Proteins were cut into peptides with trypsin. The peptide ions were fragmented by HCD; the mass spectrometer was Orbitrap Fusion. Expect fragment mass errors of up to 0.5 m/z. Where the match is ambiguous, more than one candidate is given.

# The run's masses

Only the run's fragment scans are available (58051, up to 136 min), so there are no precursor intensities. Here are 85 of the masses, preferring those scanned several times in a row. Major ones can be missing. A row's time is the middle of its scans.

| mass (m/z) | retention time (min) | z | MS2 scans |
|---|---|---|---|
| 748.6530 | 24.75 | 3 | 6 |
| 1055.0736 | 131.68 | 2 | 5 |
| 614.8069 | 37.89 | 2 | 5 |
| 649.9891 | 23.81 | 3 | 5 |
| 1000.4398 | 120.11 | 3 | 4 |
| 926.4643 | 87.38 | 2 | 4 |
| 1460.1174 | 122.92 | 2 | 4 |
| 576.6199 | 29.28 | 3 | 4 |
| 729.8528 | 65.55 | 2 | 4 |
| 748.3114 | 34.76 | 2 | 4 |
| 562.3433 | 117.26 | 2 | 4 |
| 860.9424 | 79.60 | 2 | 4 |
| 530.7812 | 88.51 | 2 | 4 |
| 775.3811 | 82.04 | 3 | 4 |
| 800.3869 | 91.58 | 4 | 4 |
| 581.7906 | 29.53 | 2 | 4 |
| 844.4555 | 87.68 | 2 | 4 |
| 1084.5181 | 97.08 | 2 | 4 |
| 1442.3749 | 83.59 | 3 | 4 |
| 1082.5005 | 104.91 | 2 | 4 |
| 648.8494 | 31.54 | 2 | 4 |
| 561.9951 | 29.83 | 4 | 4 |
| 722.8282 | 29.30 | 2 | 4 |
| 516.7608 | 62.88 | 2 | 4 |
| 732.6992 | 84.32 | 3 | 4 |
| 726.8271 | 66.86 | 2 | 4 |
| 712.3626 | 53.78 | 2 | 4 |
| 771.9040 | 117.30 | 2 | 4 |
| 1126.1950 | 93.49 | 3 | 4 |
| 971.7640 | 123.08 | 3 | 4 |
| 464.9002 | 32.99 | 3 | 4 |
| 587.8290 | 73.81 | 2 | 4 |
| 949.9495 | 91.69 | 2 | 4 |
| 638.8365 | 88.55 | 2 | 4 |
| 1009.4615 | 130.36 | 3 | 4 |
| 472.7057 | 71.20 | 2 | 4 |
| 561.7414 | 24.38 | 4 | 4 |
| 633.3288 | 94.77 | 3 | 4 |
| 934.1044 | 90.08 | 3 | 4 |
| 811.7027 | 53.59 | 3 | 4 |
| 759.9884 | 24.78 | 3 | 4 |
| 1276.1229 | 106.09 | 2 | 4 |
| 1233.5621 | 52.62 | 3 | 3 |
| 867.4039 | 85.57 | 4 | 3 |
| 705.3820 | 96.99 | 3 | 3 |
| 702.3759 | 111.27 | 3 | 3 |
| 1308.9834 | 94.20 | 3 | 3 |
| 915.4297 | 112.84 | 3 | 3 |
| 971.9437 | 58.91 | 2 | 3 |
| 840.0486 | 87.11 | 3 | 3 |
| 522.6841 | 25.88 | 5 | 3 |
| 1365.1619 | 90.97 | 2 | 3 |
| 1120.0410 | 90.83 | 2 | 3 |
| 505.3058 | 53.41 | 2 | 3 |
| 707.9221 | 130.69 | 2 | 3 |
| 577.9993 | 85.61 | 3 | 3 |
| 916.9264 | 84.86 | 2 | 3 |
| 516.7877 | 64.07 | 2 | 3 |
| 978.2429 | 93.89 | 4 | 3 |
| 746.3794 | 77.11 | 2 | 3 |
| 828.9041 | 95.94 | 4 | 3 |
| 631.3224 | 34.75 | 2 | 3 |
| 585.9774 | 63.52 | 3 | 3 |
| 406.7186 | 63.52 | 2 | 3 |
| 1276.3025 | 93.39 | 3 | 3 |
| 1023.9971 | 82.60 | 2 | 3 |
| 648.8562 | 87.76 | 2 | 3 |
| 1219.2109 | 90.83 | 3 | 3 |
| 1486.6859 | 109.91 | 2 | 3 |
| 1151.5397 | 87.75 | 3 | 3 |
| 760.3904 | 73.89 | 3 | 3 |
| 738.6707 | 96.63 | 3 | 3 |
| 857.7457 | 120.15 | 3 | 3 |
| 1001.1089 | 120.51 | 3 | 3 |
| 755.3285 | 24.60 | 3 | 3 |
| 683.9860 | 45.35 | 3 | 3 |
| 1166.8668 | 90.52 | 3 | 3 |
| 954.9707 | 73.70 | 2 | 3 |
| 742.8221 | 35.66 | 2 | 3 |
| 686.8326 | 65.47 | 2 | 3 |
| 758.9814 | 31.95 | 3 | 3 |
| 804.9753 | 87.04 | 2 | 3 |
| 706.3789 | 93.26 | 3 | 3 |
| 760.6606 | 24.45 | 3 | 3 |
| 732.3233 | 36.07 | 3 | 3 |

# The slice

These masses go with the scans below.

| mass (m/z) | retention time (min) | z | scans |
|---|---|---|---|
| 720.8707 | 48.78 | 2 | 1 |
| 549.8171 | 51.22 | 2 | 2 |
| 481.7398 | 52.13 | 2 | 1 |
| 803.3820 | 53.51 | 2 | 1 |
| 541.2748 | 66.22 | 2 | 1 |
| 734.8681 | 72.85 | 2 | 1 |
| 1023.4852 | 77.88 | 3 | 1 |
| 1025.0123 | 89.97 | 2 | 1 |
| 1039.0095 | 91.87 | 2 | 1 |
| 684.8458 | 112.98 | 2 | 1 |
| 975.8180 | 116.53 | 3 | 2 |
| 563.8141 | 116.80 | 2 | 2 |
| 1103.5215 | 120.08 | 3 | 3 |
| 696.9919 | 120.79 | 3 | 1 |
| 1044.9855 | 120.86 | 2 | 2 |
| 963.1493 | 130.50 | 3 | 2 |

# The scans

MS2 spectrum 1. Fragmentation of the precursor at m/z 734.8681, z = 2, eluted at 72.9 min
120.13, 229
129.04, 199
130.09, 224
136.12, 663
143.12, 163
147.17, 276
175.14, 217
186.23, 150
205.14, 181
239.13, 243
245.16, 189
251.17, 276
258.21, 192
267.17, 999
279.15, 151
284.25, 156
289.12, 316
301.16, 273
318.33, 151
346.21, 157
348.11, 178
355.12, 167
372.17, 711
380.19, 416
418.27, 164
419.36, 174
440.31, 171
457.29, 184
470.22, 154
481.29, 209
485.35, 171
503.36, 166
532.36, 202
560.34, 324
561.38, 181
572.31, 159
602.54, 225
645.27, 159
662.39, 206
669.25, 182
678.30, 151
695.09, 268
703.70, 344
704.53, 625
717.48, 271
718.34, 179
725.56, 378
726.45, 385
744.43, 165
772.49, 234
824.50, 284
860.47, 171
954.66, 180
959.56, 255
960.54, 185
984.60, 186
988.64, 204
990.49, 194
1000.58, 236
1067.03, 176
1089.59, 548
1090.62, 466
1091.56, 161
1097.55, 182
Call: [+27.9949]-THLTEDVINAAEK
Confidence: moderate, 80%
Alternative assignments: T[+27.9949]HLTEDVINAAEK (very weak, 5%)
The site of the modification is ambiguous.
Fragment assignments (top candidate):
130.09 b1
147.17 y1
239.13 a2
258.21 y2-H2O
267.17 b2
380.19 b3
418.27 y4
481.29 b4
532.36 y5
645.27 y6
744.43 y7
824.50 b7
988.64 y9
1089.59 y10
1090.62 y10 isotope

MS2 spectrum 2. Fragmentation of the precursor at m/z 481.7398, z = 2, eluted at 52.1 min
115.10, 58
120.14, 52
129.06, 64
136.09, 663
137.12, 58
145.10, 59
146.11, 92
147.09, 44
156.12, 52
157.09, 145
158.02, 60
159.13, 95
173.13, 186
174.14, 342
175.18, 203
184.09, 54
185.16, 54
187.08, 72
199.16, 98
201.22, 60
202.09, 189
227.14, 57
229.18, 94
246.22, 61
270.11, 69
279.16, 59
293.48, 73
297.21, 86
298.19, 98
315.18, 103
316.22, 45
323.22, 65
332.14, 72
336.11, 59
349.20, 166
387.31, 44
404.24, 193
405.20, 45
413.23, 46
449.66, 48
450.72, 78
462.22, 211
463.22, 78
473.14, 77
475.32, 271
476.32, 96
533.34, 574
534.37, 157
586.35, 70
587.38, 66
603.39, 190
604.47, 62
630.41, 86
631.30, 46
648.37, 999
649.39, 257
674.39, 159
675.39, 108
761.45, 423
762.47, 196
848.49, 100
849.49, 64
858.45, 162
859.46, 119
Call: NSLDALCAR
Confidence: strong, 90%
Alternative assignments: none close
Fragment assignments:
157.09 y1-H2O
174.14 a2
175.18 y1
184.09 b2-H2O
185.16 b2-NH3
202.09 b2
229.18 y2-NH3
246.22 y2
297.21 b3-H2O
298.19 b3-NH3
315.18 b3
332.14 y3-NH3
349.20 y3
413.23 b4-NH3
462.22 y4
463.22 y4 isotope
533.34 y5
534.37 y5 isotope
586.35 a6
648.37 y6
649.39 y6 isotope
761.45 y7
762.47 y7 isotope
848.49 y8
849.49 y8 isotope

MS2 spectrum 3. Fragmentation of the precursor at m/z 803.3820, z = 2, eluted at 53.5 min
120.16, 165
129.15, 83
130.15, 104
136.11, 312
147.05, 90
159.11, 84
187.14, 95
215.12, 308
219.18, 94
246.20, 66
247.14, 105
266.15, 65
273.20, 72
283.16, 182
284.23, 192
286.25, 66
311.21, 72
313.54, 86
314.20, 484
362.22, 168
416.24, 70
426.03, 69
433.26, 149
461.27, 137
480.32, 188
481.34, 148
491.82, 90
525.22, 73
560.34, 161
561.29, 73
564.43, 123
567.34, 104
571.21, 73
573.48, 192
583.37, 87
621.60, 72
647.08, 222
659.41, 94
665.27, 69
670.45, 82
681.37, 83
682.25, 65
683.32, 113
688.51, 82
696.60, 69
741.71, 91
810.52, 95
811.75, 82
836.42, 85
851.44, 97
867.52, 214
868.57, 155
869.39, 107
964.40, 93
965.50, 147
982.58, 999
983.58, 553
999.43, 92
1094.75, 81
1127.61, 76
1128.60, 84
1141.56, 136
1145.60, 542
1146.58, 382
Call: VDVFYN[+0.9840]GENSPVHK
Confidence: weak, 55%
Alternative assignments: VDVFYNGEN[+0.9840]SPVHK (weak, 40%)
The site of the modification is ambiguous.
Fragment assignments (top candidate):
120.16 F immonium
129.15 y1-H2O
130.15 y1-NH3
136.11 Y immonium
147.05 y1
187.14 a2
215.12 b2
266.15 y2-H2O
284.23 y2
286.25 a3
314.20 b3
433.26 a4
461.27 b4
480.32 y4
491.82 y9++
567.34 y5
573.48 y10++
647.08 y11++
681.37 y6
696.60 y12++
810.52 y7
867.52 y8
965.50 y9-NH3
982.58 y9
983.58 y9 isotope
1127.61 y10-H2O
1145.60 y10
1146.58 y10 isotope

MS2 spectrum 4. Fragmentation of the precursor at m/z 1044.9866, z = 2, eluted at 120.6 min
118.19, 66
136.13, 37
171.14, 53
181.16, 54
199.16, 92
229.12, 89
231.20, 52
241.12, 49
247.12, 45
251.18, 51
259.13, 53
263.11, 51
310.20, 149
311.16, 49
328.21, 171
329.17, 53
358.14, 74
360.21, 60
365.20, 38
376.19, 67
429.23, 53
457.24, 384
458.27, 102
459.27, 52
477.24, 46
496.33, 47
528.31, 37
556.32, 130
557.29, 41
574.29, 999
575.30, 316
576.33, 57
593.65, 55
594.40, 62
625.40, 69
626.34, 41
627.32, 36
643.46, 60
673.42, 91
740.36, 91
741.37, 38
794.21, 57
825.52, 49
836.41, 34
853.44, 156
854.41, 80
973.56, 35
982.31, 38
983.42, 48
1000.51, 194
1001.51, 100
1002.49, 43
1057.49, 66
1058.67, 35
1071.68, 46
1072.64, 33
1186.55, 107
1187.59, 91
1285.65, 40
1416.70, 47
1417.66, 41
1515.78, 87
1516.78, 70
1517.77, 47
Call: LHNMEDLFGEVMVPTEEV
Confidence: very strong, 99%
Alternative assignments: none close
Fragment assignments:
118.19 y1
229.12 y2-H2O
247.12 y2
251.18 b2
358.14 y3-H2O
365.20 b3
376.19 y3
477.24 y4
496.33 b4
556.32 y5-H2O
574.29 y5
575.30 y5 isotope
625.40 b5
673.42 y6
740.36 b6
741.37 b6 isotope
825.52 a7
836.41 b7-NH3
853.44 b7
854.41 b7 isotope
983.42 b8-NH3
1000.51 b8
1001.51 b8 isotope
1057.49 b9
1058.67 b9 isotope
1071.68 y10-H2O
1072.64 y10-H2O isotope
1186.55 b10
1187.59 b10 isotope
1285.65 b11
1416.70 b12
1417.66 b12 isotope
1515.78 b13
1516.78 b13 isotope

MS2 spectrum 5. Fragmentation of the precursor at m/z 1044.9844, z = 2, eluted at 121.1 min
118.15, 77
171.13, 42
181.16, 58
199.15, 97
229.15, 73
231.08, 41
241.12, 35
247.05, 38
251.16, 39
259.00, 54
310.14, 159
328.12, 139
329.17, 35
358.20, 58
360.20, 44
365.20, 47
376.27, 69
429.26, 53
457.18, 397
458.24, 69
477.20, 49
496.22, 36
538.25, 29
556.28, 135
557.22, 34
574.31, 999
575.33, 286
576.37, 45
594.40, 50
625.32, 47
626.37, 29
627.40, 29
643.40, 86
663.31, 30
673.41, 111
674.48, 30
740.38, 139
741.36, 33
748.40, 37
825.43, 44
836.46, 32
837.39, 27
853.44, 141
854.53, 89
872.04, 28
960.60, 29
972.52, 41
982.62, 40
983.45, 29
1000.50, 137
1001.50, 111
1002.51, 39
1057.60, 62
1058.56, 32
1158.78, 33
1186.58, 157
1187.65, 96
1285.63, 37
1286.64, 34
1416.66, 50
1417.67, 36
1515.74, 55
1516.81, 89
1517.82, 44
The same precursor as scan 4. Shared peaks include that scan's b12, b13, y1, y2, y3, y4, y5 and y6.
Call: LHNMEDLFGEVMVPTEEV
Confidence: very strong, 99%
Alternative assignments: none close
Fragment assignments:
118.15 y1
229.15 y2-H2O
247.05 y2
251.16 b2
358.20 y3-H2O
365.20 b3
376.27 y3
477.20 y4
496.22 b4
556.28 y5-H2O
557.22 y5-H2O isotope
574.31 y5
575.33 y5 isotope
625.32 b5
643.40 b11++
673.41 y6
674.48 y6 isotope
740.38 b6
741.36 b6 isotope
825.43 a7
836.46 b7-NH3
853.44 b7
854.53 b7 isotope
972.52 a8
982.62 b8-H2O
1000.50 b8
1001.50 b8 isotope
1057.60 b9
1058.56 b9 isotope
1186.58 b10
1187.65 b10 isotope
1285.63 b11
1286.64 b11 isotope
1416.66 b12
1417.67 b12 isotope
1515.74 b13

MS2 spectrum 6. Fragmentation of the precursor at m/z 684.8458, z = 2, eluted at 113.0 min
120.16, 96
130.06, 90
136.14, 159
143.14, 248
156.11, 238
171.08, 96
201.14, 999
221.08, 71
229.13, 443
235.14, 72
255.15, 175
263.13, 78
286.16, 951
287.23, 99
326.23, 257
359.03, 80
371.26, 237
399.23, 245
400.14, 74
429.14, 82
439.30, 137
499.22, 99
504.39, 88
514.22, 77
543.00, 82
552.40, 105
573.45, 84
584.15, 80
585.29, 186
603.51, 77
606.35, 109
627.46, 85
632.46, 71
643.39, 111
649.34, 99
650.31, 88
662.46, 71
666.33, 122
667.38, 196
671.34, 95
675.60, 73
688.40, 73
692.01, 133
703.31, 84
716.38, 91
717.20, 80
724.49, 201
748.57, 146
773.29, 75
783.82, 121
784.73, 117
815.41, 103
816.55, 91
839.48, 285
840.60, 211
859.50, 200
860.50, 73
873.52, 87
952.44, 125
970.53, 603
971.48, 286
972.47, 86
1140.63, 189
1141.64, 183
Call: DIGIMDGDLLAVH
Confidence: very strong, 99%
Alternative assignments: none close
Fragment assignments:
156.11 y1
201.14 a2
229.13 b2
255.15 y2
286.16 b3
326.23 y3
371.26 a4
399.23 b4
400.14 b4 isotope
439.30 y4
552.40 y5
627.46 y12++ or b6-H2O
667.38 y6
724.49 y7
839.48 y8
970.53 y9
971.48 y9 isotope
1140.63 y11

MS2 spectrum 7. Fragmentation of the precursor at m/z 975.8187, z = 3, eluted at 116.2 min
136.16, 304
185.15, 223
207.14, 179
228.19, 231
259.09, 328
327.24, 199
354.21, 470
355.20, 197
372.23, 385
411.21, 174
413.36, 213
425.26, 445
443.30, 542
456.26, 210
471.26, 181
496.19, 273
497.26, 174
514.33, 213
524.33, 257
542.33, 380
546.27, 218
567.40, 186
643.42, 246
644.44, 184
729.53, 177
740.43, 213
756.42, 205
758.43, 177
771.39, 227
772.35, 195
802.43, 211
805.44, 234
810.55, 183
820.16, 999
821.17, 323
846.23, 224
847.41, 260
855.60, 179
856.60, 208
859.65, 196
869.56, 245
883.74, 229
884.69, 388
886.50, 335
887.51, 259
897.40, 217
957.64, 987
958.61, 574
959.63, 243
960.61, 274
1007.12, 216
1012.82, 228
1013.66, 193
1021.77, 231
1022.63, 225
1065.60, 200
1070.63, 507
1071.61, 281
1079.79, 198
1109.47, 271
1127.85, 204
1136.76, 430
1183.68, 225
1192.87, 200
Call: EELAVINDQFGAPTGAELLADCTAHAIR
Confidence: strong, 90%
Alternative assignments: none close
Fragment assignments:
259.09 b2
354.21 b3-H2O
372.23 b3
425.26 b4-H2O
443.30 b4
514.33 a5
524.33 b5-H2O
542.33 b5
567.40 y5
771.39 y7 or y15++
820.16 y16++
855.60 y17++
886.50 y8
957.64 y19++ or y9
1021.77 y20++
1070.63 y10
1071.61 y10 isotope
1183.68 y11
1192.87 y23++

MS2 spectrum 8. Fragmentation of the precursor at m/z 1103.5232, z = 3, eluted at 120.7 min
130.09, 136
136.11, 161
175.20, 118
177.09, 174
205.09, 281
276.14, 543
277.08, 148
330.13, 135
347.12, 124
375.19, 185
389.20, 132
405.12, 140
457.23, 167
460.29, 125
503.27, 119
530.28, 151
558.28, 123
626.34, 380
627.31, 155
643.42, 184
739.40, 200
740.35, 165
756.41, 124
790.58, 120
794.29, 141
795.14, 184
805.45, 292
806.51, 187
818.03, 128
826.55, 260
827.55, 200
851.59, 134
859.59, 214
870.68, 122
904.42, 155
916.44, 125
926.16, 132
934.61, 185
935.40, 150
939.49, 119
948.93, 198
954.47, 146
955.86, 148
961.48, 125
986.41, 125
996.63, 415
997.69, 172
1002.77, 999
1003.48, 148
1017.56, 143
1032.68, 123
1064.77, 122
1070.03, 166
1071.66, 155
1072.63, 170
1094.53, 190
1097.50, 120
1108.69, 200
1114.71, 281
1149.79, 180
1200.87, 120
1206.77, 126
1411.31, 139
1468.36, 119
Call: GFAVLEYETAEMAEEAQQQADGLSLGGSHLR picked at isotope +1
Confidence: moderate, 65%
Alternative assignments: GFAVLEYETAEMAEEAQQ[+0.9840]QADGLSLGGSHLR (very weak, 10%); GFAVLEYETAEMAEEAQQQ[+0.9840]ADGLSLGGSHLR (very weak, 10%); GFAVLEYETAEMAEEAQ[+0.9840]QQADGLSLGGSHLR (very weak, 5%)
Fragment assignments (top candidate):
136.11 Y immonium
175.20 y1
177.09 a2
205.09 b2
276.14 b3
375.19 b4
460.29 a5
626.34 y6
627.31 y6 isotope
739.40 y7
826.55 y8
939.49 y9
948.93 y18++
996.63 y10
997.69 y10 isotope
1094.53 y11-NH3
1097.50 precursor-H2O+++
1149.79 y22++

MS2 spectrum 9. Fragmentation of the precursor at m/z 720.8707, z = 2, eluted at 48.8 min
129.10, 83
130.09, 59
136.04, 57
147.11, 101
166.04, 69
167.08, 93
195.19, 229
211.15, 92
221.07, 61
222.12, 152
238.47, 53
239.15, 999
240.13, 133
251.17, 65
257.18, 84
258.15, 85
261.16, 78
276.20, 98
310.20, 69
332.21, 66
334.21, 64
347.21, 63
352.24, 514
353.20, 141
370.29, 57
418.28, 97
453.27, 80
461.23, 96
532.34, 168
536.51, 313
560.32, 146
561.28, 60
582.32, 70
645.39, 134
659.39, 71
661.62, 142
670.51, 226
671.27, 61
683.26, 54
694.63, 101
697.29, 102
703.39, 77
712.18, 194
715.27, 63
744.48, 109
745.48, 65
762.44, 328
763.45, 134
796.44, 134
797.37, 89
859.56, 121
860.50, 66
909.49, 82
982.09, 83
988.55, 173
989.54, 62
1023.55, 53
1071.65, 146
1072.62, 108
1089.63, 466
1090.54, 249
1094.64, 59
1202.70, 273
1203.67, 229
Call: THLTEDVINAAEK
Confidence: very strong, 99%
Alternative assignments: none close
Fragment assignments:
129.10 y1-H2O
147.11 y1
211.15 a2
221.07 b2-H2O
222.12 b2-NH3
239.15 b2
258.15 y2-H2O
276.20 y2
334.21 b3-H2O
347.21 y3
352.24 b3
353.20 b3 isotope
418.28 y4
453.27 b4
532.34 y5
536.51 y10-H2O++
582.32 b5
645.39 y6
670.51 y12++
697.29 b6
712.18 precursor-H2O++
744.48 y7
745.48 y7 isotope
796.44 b7
797.37 b7 isotope
859.56 y8
860.50 y8 isotope
909.49 b8
988.55 y9
989.54 y9 isotope
1023.55 b9
1071.65 y10-H2O
1089.63 y10
1090.54 y10 isotope
1094.64 b10
1202.70 y11
1203.67 y11 isotope

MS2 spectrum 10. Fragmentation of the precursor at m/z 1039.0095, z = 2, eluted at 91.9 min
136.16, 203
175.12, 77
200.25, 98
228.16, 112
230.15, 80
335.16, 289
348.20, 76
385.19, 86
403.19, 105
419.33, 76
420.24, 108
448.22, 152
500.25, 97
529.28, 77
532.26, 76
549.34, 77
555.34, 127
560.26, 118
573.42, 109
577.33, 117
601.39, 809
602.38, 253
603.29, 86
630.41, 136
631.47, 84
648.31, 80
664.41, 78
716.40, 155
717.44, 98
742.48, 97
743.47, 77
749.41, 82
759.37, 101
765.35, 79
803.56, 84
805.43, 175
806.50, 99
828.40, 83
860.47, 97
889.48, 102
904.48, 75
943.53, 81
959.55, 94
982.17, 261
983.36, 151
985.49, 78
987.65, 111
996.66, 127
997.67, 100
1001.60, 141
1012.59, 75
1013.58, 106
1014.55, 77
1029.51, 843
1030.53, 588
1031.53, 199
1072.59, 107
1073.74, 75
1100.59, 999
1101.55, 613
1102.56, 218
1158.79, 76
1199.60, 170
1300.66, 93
Call: GYNIESLTVAPTDDPTLS[+27.9949]R
Confidence: strong, 85%
Alternative assignments: none close
Fragment assignments:
136.16 Y immonium
175.12 y1
335.16 b3
385.19 y3-H2O
403.19 y3
420.24 a4
448.22 b4
549.34 a5
560.26 b5-NH3
577.33 b5
601.39 y5
602.38 y5 isotope
664.41 b6
716.40 y6
749.41 a7
759.37 b7-H2O
860.47 b8-H2O
959.55 b9-H2O
1012.59 y9-NH3
1029.51 y9
1100.59 y10
1101.55 y10 isotope
1199.60 y11
1300.66 y12

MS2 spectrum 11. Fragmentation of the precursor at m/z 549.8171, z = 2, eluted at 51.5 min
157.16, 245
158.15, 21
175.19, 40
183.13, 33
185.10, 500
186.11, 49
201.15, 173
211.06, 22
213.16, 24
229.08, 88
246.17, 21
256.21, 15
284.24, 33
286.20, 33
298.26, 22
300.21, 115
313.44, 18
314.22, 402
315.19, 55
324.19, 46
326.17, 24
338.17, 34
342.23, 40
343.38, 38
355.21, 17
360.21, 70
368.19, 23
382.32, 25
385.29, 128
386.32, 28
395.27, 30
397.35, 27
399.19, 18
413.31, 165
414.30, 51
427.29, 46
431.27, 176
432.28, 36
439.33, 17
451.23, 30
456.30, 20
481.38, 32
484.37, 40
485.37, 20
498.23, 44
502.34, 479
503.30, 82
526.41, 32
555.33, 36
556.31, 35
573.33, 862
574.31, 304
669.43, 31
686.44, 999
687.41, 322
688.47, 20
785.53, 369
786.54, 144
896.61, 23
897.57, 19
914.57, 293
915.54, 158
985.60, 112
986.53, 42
Call: LAEVLAAANAR
Confidence: very strong, 99%
Alternative assignments: none close
Fragment assignments:
157.16 a2 or y1-H2O
175.19 y1
185.10 b2
229.08 y2-NH3
246.17 y2
286.20 a3
314.22 b3
342.23 y3-H2O
360.21 y3
385.29 a4
395.27 b4-H2O
413.31 b4
431.27 y4
432.28 y4 isotope
502.34 y5
503.30 y5 isotope
526.41 b5
555.33 y6-H2O
573.33 y6
574.31 y6 isotope
669.43 y7-NH3
686.44 y7
687.41 y7 isotope
785.53 y8
786.54 y8 isotope
914.57 y9
915.54 y9 isotope
985.60 y10
986.53 y10 isotope

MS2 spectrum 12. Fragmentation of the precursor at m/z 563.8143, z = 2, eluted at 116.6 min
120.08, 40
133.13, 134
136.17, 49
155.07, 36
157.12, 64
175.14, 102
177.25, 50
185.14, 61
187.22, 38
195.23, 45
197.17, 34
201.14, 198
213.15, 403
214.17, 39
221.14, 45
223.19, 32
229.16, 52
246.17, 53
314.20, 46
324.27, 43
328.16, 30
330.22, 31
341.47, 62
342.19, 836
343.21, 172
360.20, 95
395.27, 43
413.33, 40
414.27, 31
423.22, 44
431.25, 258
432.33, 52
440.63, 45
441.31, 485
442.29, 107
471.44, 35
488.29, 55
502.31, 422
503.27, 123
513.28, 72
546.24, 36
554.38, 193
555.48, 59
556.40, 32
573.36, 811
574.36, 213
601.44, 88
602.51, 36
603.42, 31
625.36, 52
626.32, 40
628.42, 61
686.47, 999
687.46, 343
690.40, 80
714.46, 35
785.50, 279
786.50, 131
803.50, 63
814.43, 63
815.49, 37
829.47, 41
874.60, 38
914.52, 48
Relative to scan 11, this peptide measures about 27.99 Da heavier. The peaks in common include that scan's y2, y3, y4, y5, y6, y7, y8 and y9. Shifted by that mass: scan 11's b2 to 213.15, b3 to 342.19, b4 to 441.31, b5 to 554.38.
Call: [+27.9949]-LAEVLAAANAR
Confidence: strong, 85%
Alternative assignments: none close
Fragment assignments:
157.12 y1-H2O
175.14 y1
185.14 a2
195.23 b2-H2O
213.15 b2
229.16 y2-NH3
246.17 y2
314.20 a3
324.27 b3-H2O
342.19 b3
360.20 y3
423.22 b4-H2O
431.25 y4
432.33 y4 isotope
441.31 b4
442.29 b4 isotope
502.31 y5
503.27 y5 isotope
554.38 b5
555.48 b5 isotope
573.36 y6
574.36 y6 isotope
625.36 b6
686.47 y7
687.46 y7 isotope
785.50 y8
786.50 y8 isotope
914.52 y9

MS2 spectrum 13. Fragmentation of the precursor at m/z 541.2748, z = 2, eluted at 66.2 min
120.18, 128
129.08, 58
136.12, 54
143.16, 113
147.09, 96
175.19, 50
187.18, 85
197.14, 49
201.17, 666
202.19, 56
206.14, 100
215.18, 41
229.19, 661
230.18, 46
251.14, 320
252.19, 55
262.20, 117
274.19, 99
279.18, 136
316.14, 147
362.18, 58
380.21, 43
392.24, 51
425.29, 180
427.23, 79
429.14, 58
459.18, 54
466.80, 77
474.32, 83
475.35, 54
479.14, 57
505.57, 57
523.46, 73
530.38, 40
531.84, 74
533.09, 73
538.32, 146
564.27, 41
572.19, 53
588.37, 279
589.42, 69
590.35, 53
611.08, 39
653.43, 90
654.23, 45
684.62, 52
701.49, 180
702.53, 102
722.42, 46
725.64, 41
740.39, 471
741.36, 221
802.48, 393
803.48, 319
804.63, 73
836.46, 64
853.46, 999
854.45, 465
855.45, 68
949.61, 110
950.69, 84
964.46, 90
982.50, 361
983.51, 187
Call: VELSDLYDK
Confidence: very strong, 99%
Alternative assignments: none close
Fragment assignments:
129.08 y1-H2O
136.12 Y immonium
147.09 y1
201.17 a2
229.19 b2
262.20 y2
425.29 y3
427.23 y7++
429.14 b4
538.32 y4
653.43 y5
654.23 y5 isotope
722.42 y6-H2O
740.39 y6
741.36 y6 isotope
802.48 b7-H2O
836.46 y7-NH3
853.46 y7
854.45 y7 isotope
964.46 y8-H2O
982.50 y8
983.51 y8 isotope

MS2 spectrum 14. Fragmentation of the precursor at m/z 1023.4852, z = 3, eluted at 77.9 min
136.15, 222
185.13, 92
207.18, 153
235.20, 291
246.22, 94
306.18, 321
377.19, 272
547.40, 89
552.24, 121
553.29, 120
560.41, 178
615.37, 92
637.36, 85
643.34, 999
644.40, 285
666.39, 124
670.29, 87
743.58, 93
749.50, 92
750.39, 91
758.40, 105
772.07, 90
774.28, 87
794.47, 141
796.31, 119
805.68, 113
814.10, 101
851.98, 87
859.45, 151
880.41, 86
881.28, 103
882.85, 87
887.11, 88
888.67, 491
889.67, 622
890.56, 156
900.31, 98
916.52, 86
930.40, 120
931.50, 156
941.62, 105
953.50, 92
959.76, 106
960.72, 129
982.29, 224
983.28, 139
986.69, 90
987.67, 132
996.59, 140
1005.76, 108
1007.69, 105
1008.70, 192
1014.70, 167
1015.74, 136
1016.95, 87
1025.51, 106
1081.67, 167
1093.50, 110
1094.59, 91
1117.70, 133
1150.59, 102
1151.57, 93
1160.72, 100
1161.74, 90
Call: YAAVTTAASAEQGAQALQDAGYATDPHYAR
Confidence: strong, 90%
Alternative assignments: none close
Fragment assignments:
136.15 Y immonium
207.18 a2
235.20 b2
246.22 y2
306.18 b3
547.40 y9++
643.34 y5
644.40 y5 isotope
749.50 b8
758.40 y6
774.28 y22+++
859.45 y7
888.67 y16++ or y26+++
930.40 y8
1081.67 y20++
1093.50 y9
1094.59 y9 isotope
1150.59 y10
1151.57 y10 isotope
1160.72 y22++

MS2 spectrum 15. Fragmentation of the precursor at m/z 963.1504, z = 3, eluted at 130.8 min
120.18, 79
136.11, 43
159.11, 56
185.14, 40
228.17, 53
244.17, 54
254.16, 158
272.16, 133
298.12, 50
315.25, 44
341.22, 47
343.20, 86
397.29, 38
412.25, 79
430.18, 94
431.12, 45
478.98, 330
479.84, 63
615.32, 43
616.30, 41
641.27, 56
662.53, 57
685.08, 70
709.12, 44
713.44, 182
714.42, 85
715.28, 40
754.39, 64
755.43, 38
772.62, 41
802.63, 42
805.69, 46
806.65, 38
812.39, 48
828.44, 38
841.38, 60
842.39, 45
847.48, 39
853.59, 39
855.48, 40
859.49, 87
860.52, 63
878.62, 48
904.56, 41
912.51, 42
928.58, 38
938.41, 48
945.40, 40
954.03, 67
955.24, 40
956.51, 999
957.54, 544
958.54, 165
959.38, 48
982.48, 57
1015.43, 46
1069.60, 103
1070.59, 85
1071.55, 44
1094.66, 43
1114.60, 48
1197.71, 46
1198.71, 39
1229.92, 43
Call: ASLASPAEVDELTGCVFGAIPPFSFHPK
Confidence: strong, 90%
Alternative assignments: none close
Fragment assignments:
120.18 F immonium
159.11 b2
254.16 b3-H2O
272.16 b3
315.25 a4
343.20 b4
412.25 b5-H2O
430.18 b5
478.98 y8++
615.32 y5
802.63 y15++
859.49 y7
956.51 y8
957.54 y8 isotope
1069.60 y9
1197.71 y11
1198.71 y11 isotope

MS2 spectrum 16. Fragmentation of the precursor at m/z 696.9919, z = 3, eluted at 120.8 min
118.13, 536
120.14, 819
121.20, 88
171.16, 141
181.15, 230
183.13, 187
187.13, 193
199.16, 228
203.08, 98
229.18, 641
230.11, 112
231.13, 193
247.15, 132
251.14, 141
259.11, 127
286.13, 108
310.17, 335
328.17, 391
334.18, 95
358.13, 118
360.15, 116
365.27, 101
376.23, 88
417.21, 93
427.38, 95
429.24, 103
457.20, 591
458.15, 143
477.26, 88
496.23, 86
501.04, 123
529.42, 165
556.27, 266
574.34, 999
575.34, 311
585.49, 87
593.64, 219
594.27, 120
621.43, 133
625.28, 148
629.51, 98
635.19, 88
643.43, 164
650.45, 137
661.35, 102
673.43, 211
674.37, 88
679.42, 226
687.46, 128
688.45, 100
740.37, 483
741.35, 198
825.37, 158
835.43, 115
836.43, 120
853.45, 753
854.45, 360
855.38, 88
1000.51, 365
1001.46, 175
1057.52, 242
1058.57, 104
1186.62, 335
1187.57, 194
The same neutral mass as scan 5, at another charge and at about the same time. The peaks in common include that scan's b10, b11++, y1, y2, y3, y4, y5 and y6.
Call: LHNMEDLFGEVMVPTEEV
Confidence: very strong, 99%
Alternative assignments: none close
Fragment assignments:
118.13 y1
120.14 F immonium
183.13 b3++
229.18 y2-H2O
247.15 y2
251.14 b2
365.27 b3
376.23 y3
427.38 b7++
477.26 y4
496.23 b4
501.04 b8++
529.42 b9++
556.27 y5-H2O
574.34 y5
575.34 y5 isotope
625.28 b5
643.43 b11++
673.43 y6
674.37 y6 isotope
740.37 b6
741.35 b6 isotope
835.43 b7-H2O
836.43 b7-NH3
853.45 b7
854.45 b7 isotope
1000.51 b8
1001.46 b8 isotope
1057.52 b9
1058.57 b9 isotope
1186.62 b10
1187.57 b10 isotope

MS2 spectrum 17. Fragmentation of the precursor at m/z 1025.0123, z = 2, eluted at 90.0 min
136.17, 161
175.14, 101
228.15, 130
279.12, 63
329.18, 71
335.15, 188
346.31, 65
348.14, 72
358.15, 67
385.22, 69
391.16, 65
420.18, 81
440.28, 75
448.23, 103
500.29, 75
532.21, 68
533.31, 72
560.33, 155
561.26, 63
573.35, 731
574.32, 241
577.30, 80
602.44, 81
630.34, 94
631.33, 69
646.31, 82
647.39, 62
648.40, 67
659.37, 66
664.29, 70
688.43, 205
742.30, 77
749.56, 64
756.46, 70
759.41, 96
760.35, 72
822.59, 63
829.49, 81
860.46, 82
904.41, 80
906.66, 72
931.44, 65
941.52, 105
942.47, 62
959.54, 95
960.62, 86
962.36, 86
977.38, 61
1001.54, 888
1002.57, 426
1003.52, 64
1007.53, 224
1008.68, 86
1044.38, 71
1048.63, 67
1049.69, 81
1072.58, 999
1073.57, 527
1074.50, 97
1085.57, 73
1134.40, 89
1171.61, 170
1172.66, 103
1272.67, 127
Against scan 10, the neutral mass is about 27.99 Da lighter. Shared peaks include scan 10's b3, b4, b5, b6 and y1. Shifted by that mass: scan 10's y5 to 573.35, y6 to 688.43, y9 to 1001.54, y10 to 1072.58, y11 to 1171.61.
Call: GYNIESLTVAPTDDPTLSR
Confidence: very strong, 99%
Alternative assignments: none close
Fragment assignments:
136.17 Y immonium
175.14 y1
335.15 b3
358.15 y3-NH3
420.18 a4
448.23 b4
560.33 b5-NH3
561.26 b5-NH3 isotope
573.35 y5
574.32 y5 isotope
577.30 b5
646.31 b6-H2O
664.29 b6
688.43 y6
759.41 b7-H2O
860.46 b8-H2O
904.41 y8
959.54 b9-H2O
977.38 b9
1001.54 y9
1002.57 y9 isotope
1048.63 b10
1072.58 y10
1073.57 y10 isotope
1171.61 y11
1172.66 y11 isotope
1272.67 y12

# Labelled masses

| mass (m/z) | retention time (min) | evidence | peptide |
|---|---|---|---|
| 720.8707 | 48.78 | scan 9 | THLTEDVINAAEK |
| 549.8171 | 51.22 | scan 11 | LAEVLAAANAR |
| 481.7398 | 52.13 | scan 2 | NSLDALCAR |
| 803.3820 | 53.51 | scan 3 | VDVFYN[+0.9840]GENSPVHK (site uncertain) |
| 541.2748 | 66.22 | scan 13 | VELSDLYDK |
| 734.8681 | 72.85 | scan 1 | [+27.9949]-THLTEDVINAAEK (site uncertain) |
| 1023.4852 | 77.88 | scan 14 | YAAVTTAASAEQGAQALQDAGYATDPHYAR |
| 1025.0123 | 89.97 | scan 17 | GYNIESLTVAPTDDPTLSR |
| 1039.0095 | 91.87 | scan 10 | GYNIESLTVAPTDDPTLS[+27.9949]R |
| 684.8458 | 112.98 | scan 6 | DIGIMDGDLLAVH |
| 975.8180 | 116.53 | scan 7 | EELAVINDQFGAPTGAELLADCTAHAIR |
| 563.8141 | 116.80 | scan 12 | [+27.9949]-LAEVLAAANAR |
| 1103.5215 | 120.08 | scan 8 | GFAVLEYETAEMAEEAQQQADGLSLGGSHLR picked at isotope +1 (modification uncertain) |
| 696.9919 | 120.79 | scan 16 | LHNMEDLFGEVMVPTEEV |
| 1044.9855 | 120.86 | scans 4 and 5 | LHNMEDLFGEVMVPTEEV |
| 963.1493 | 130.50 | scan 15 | ASLASPAEVDELTGCVFGAIPPFSFHPK |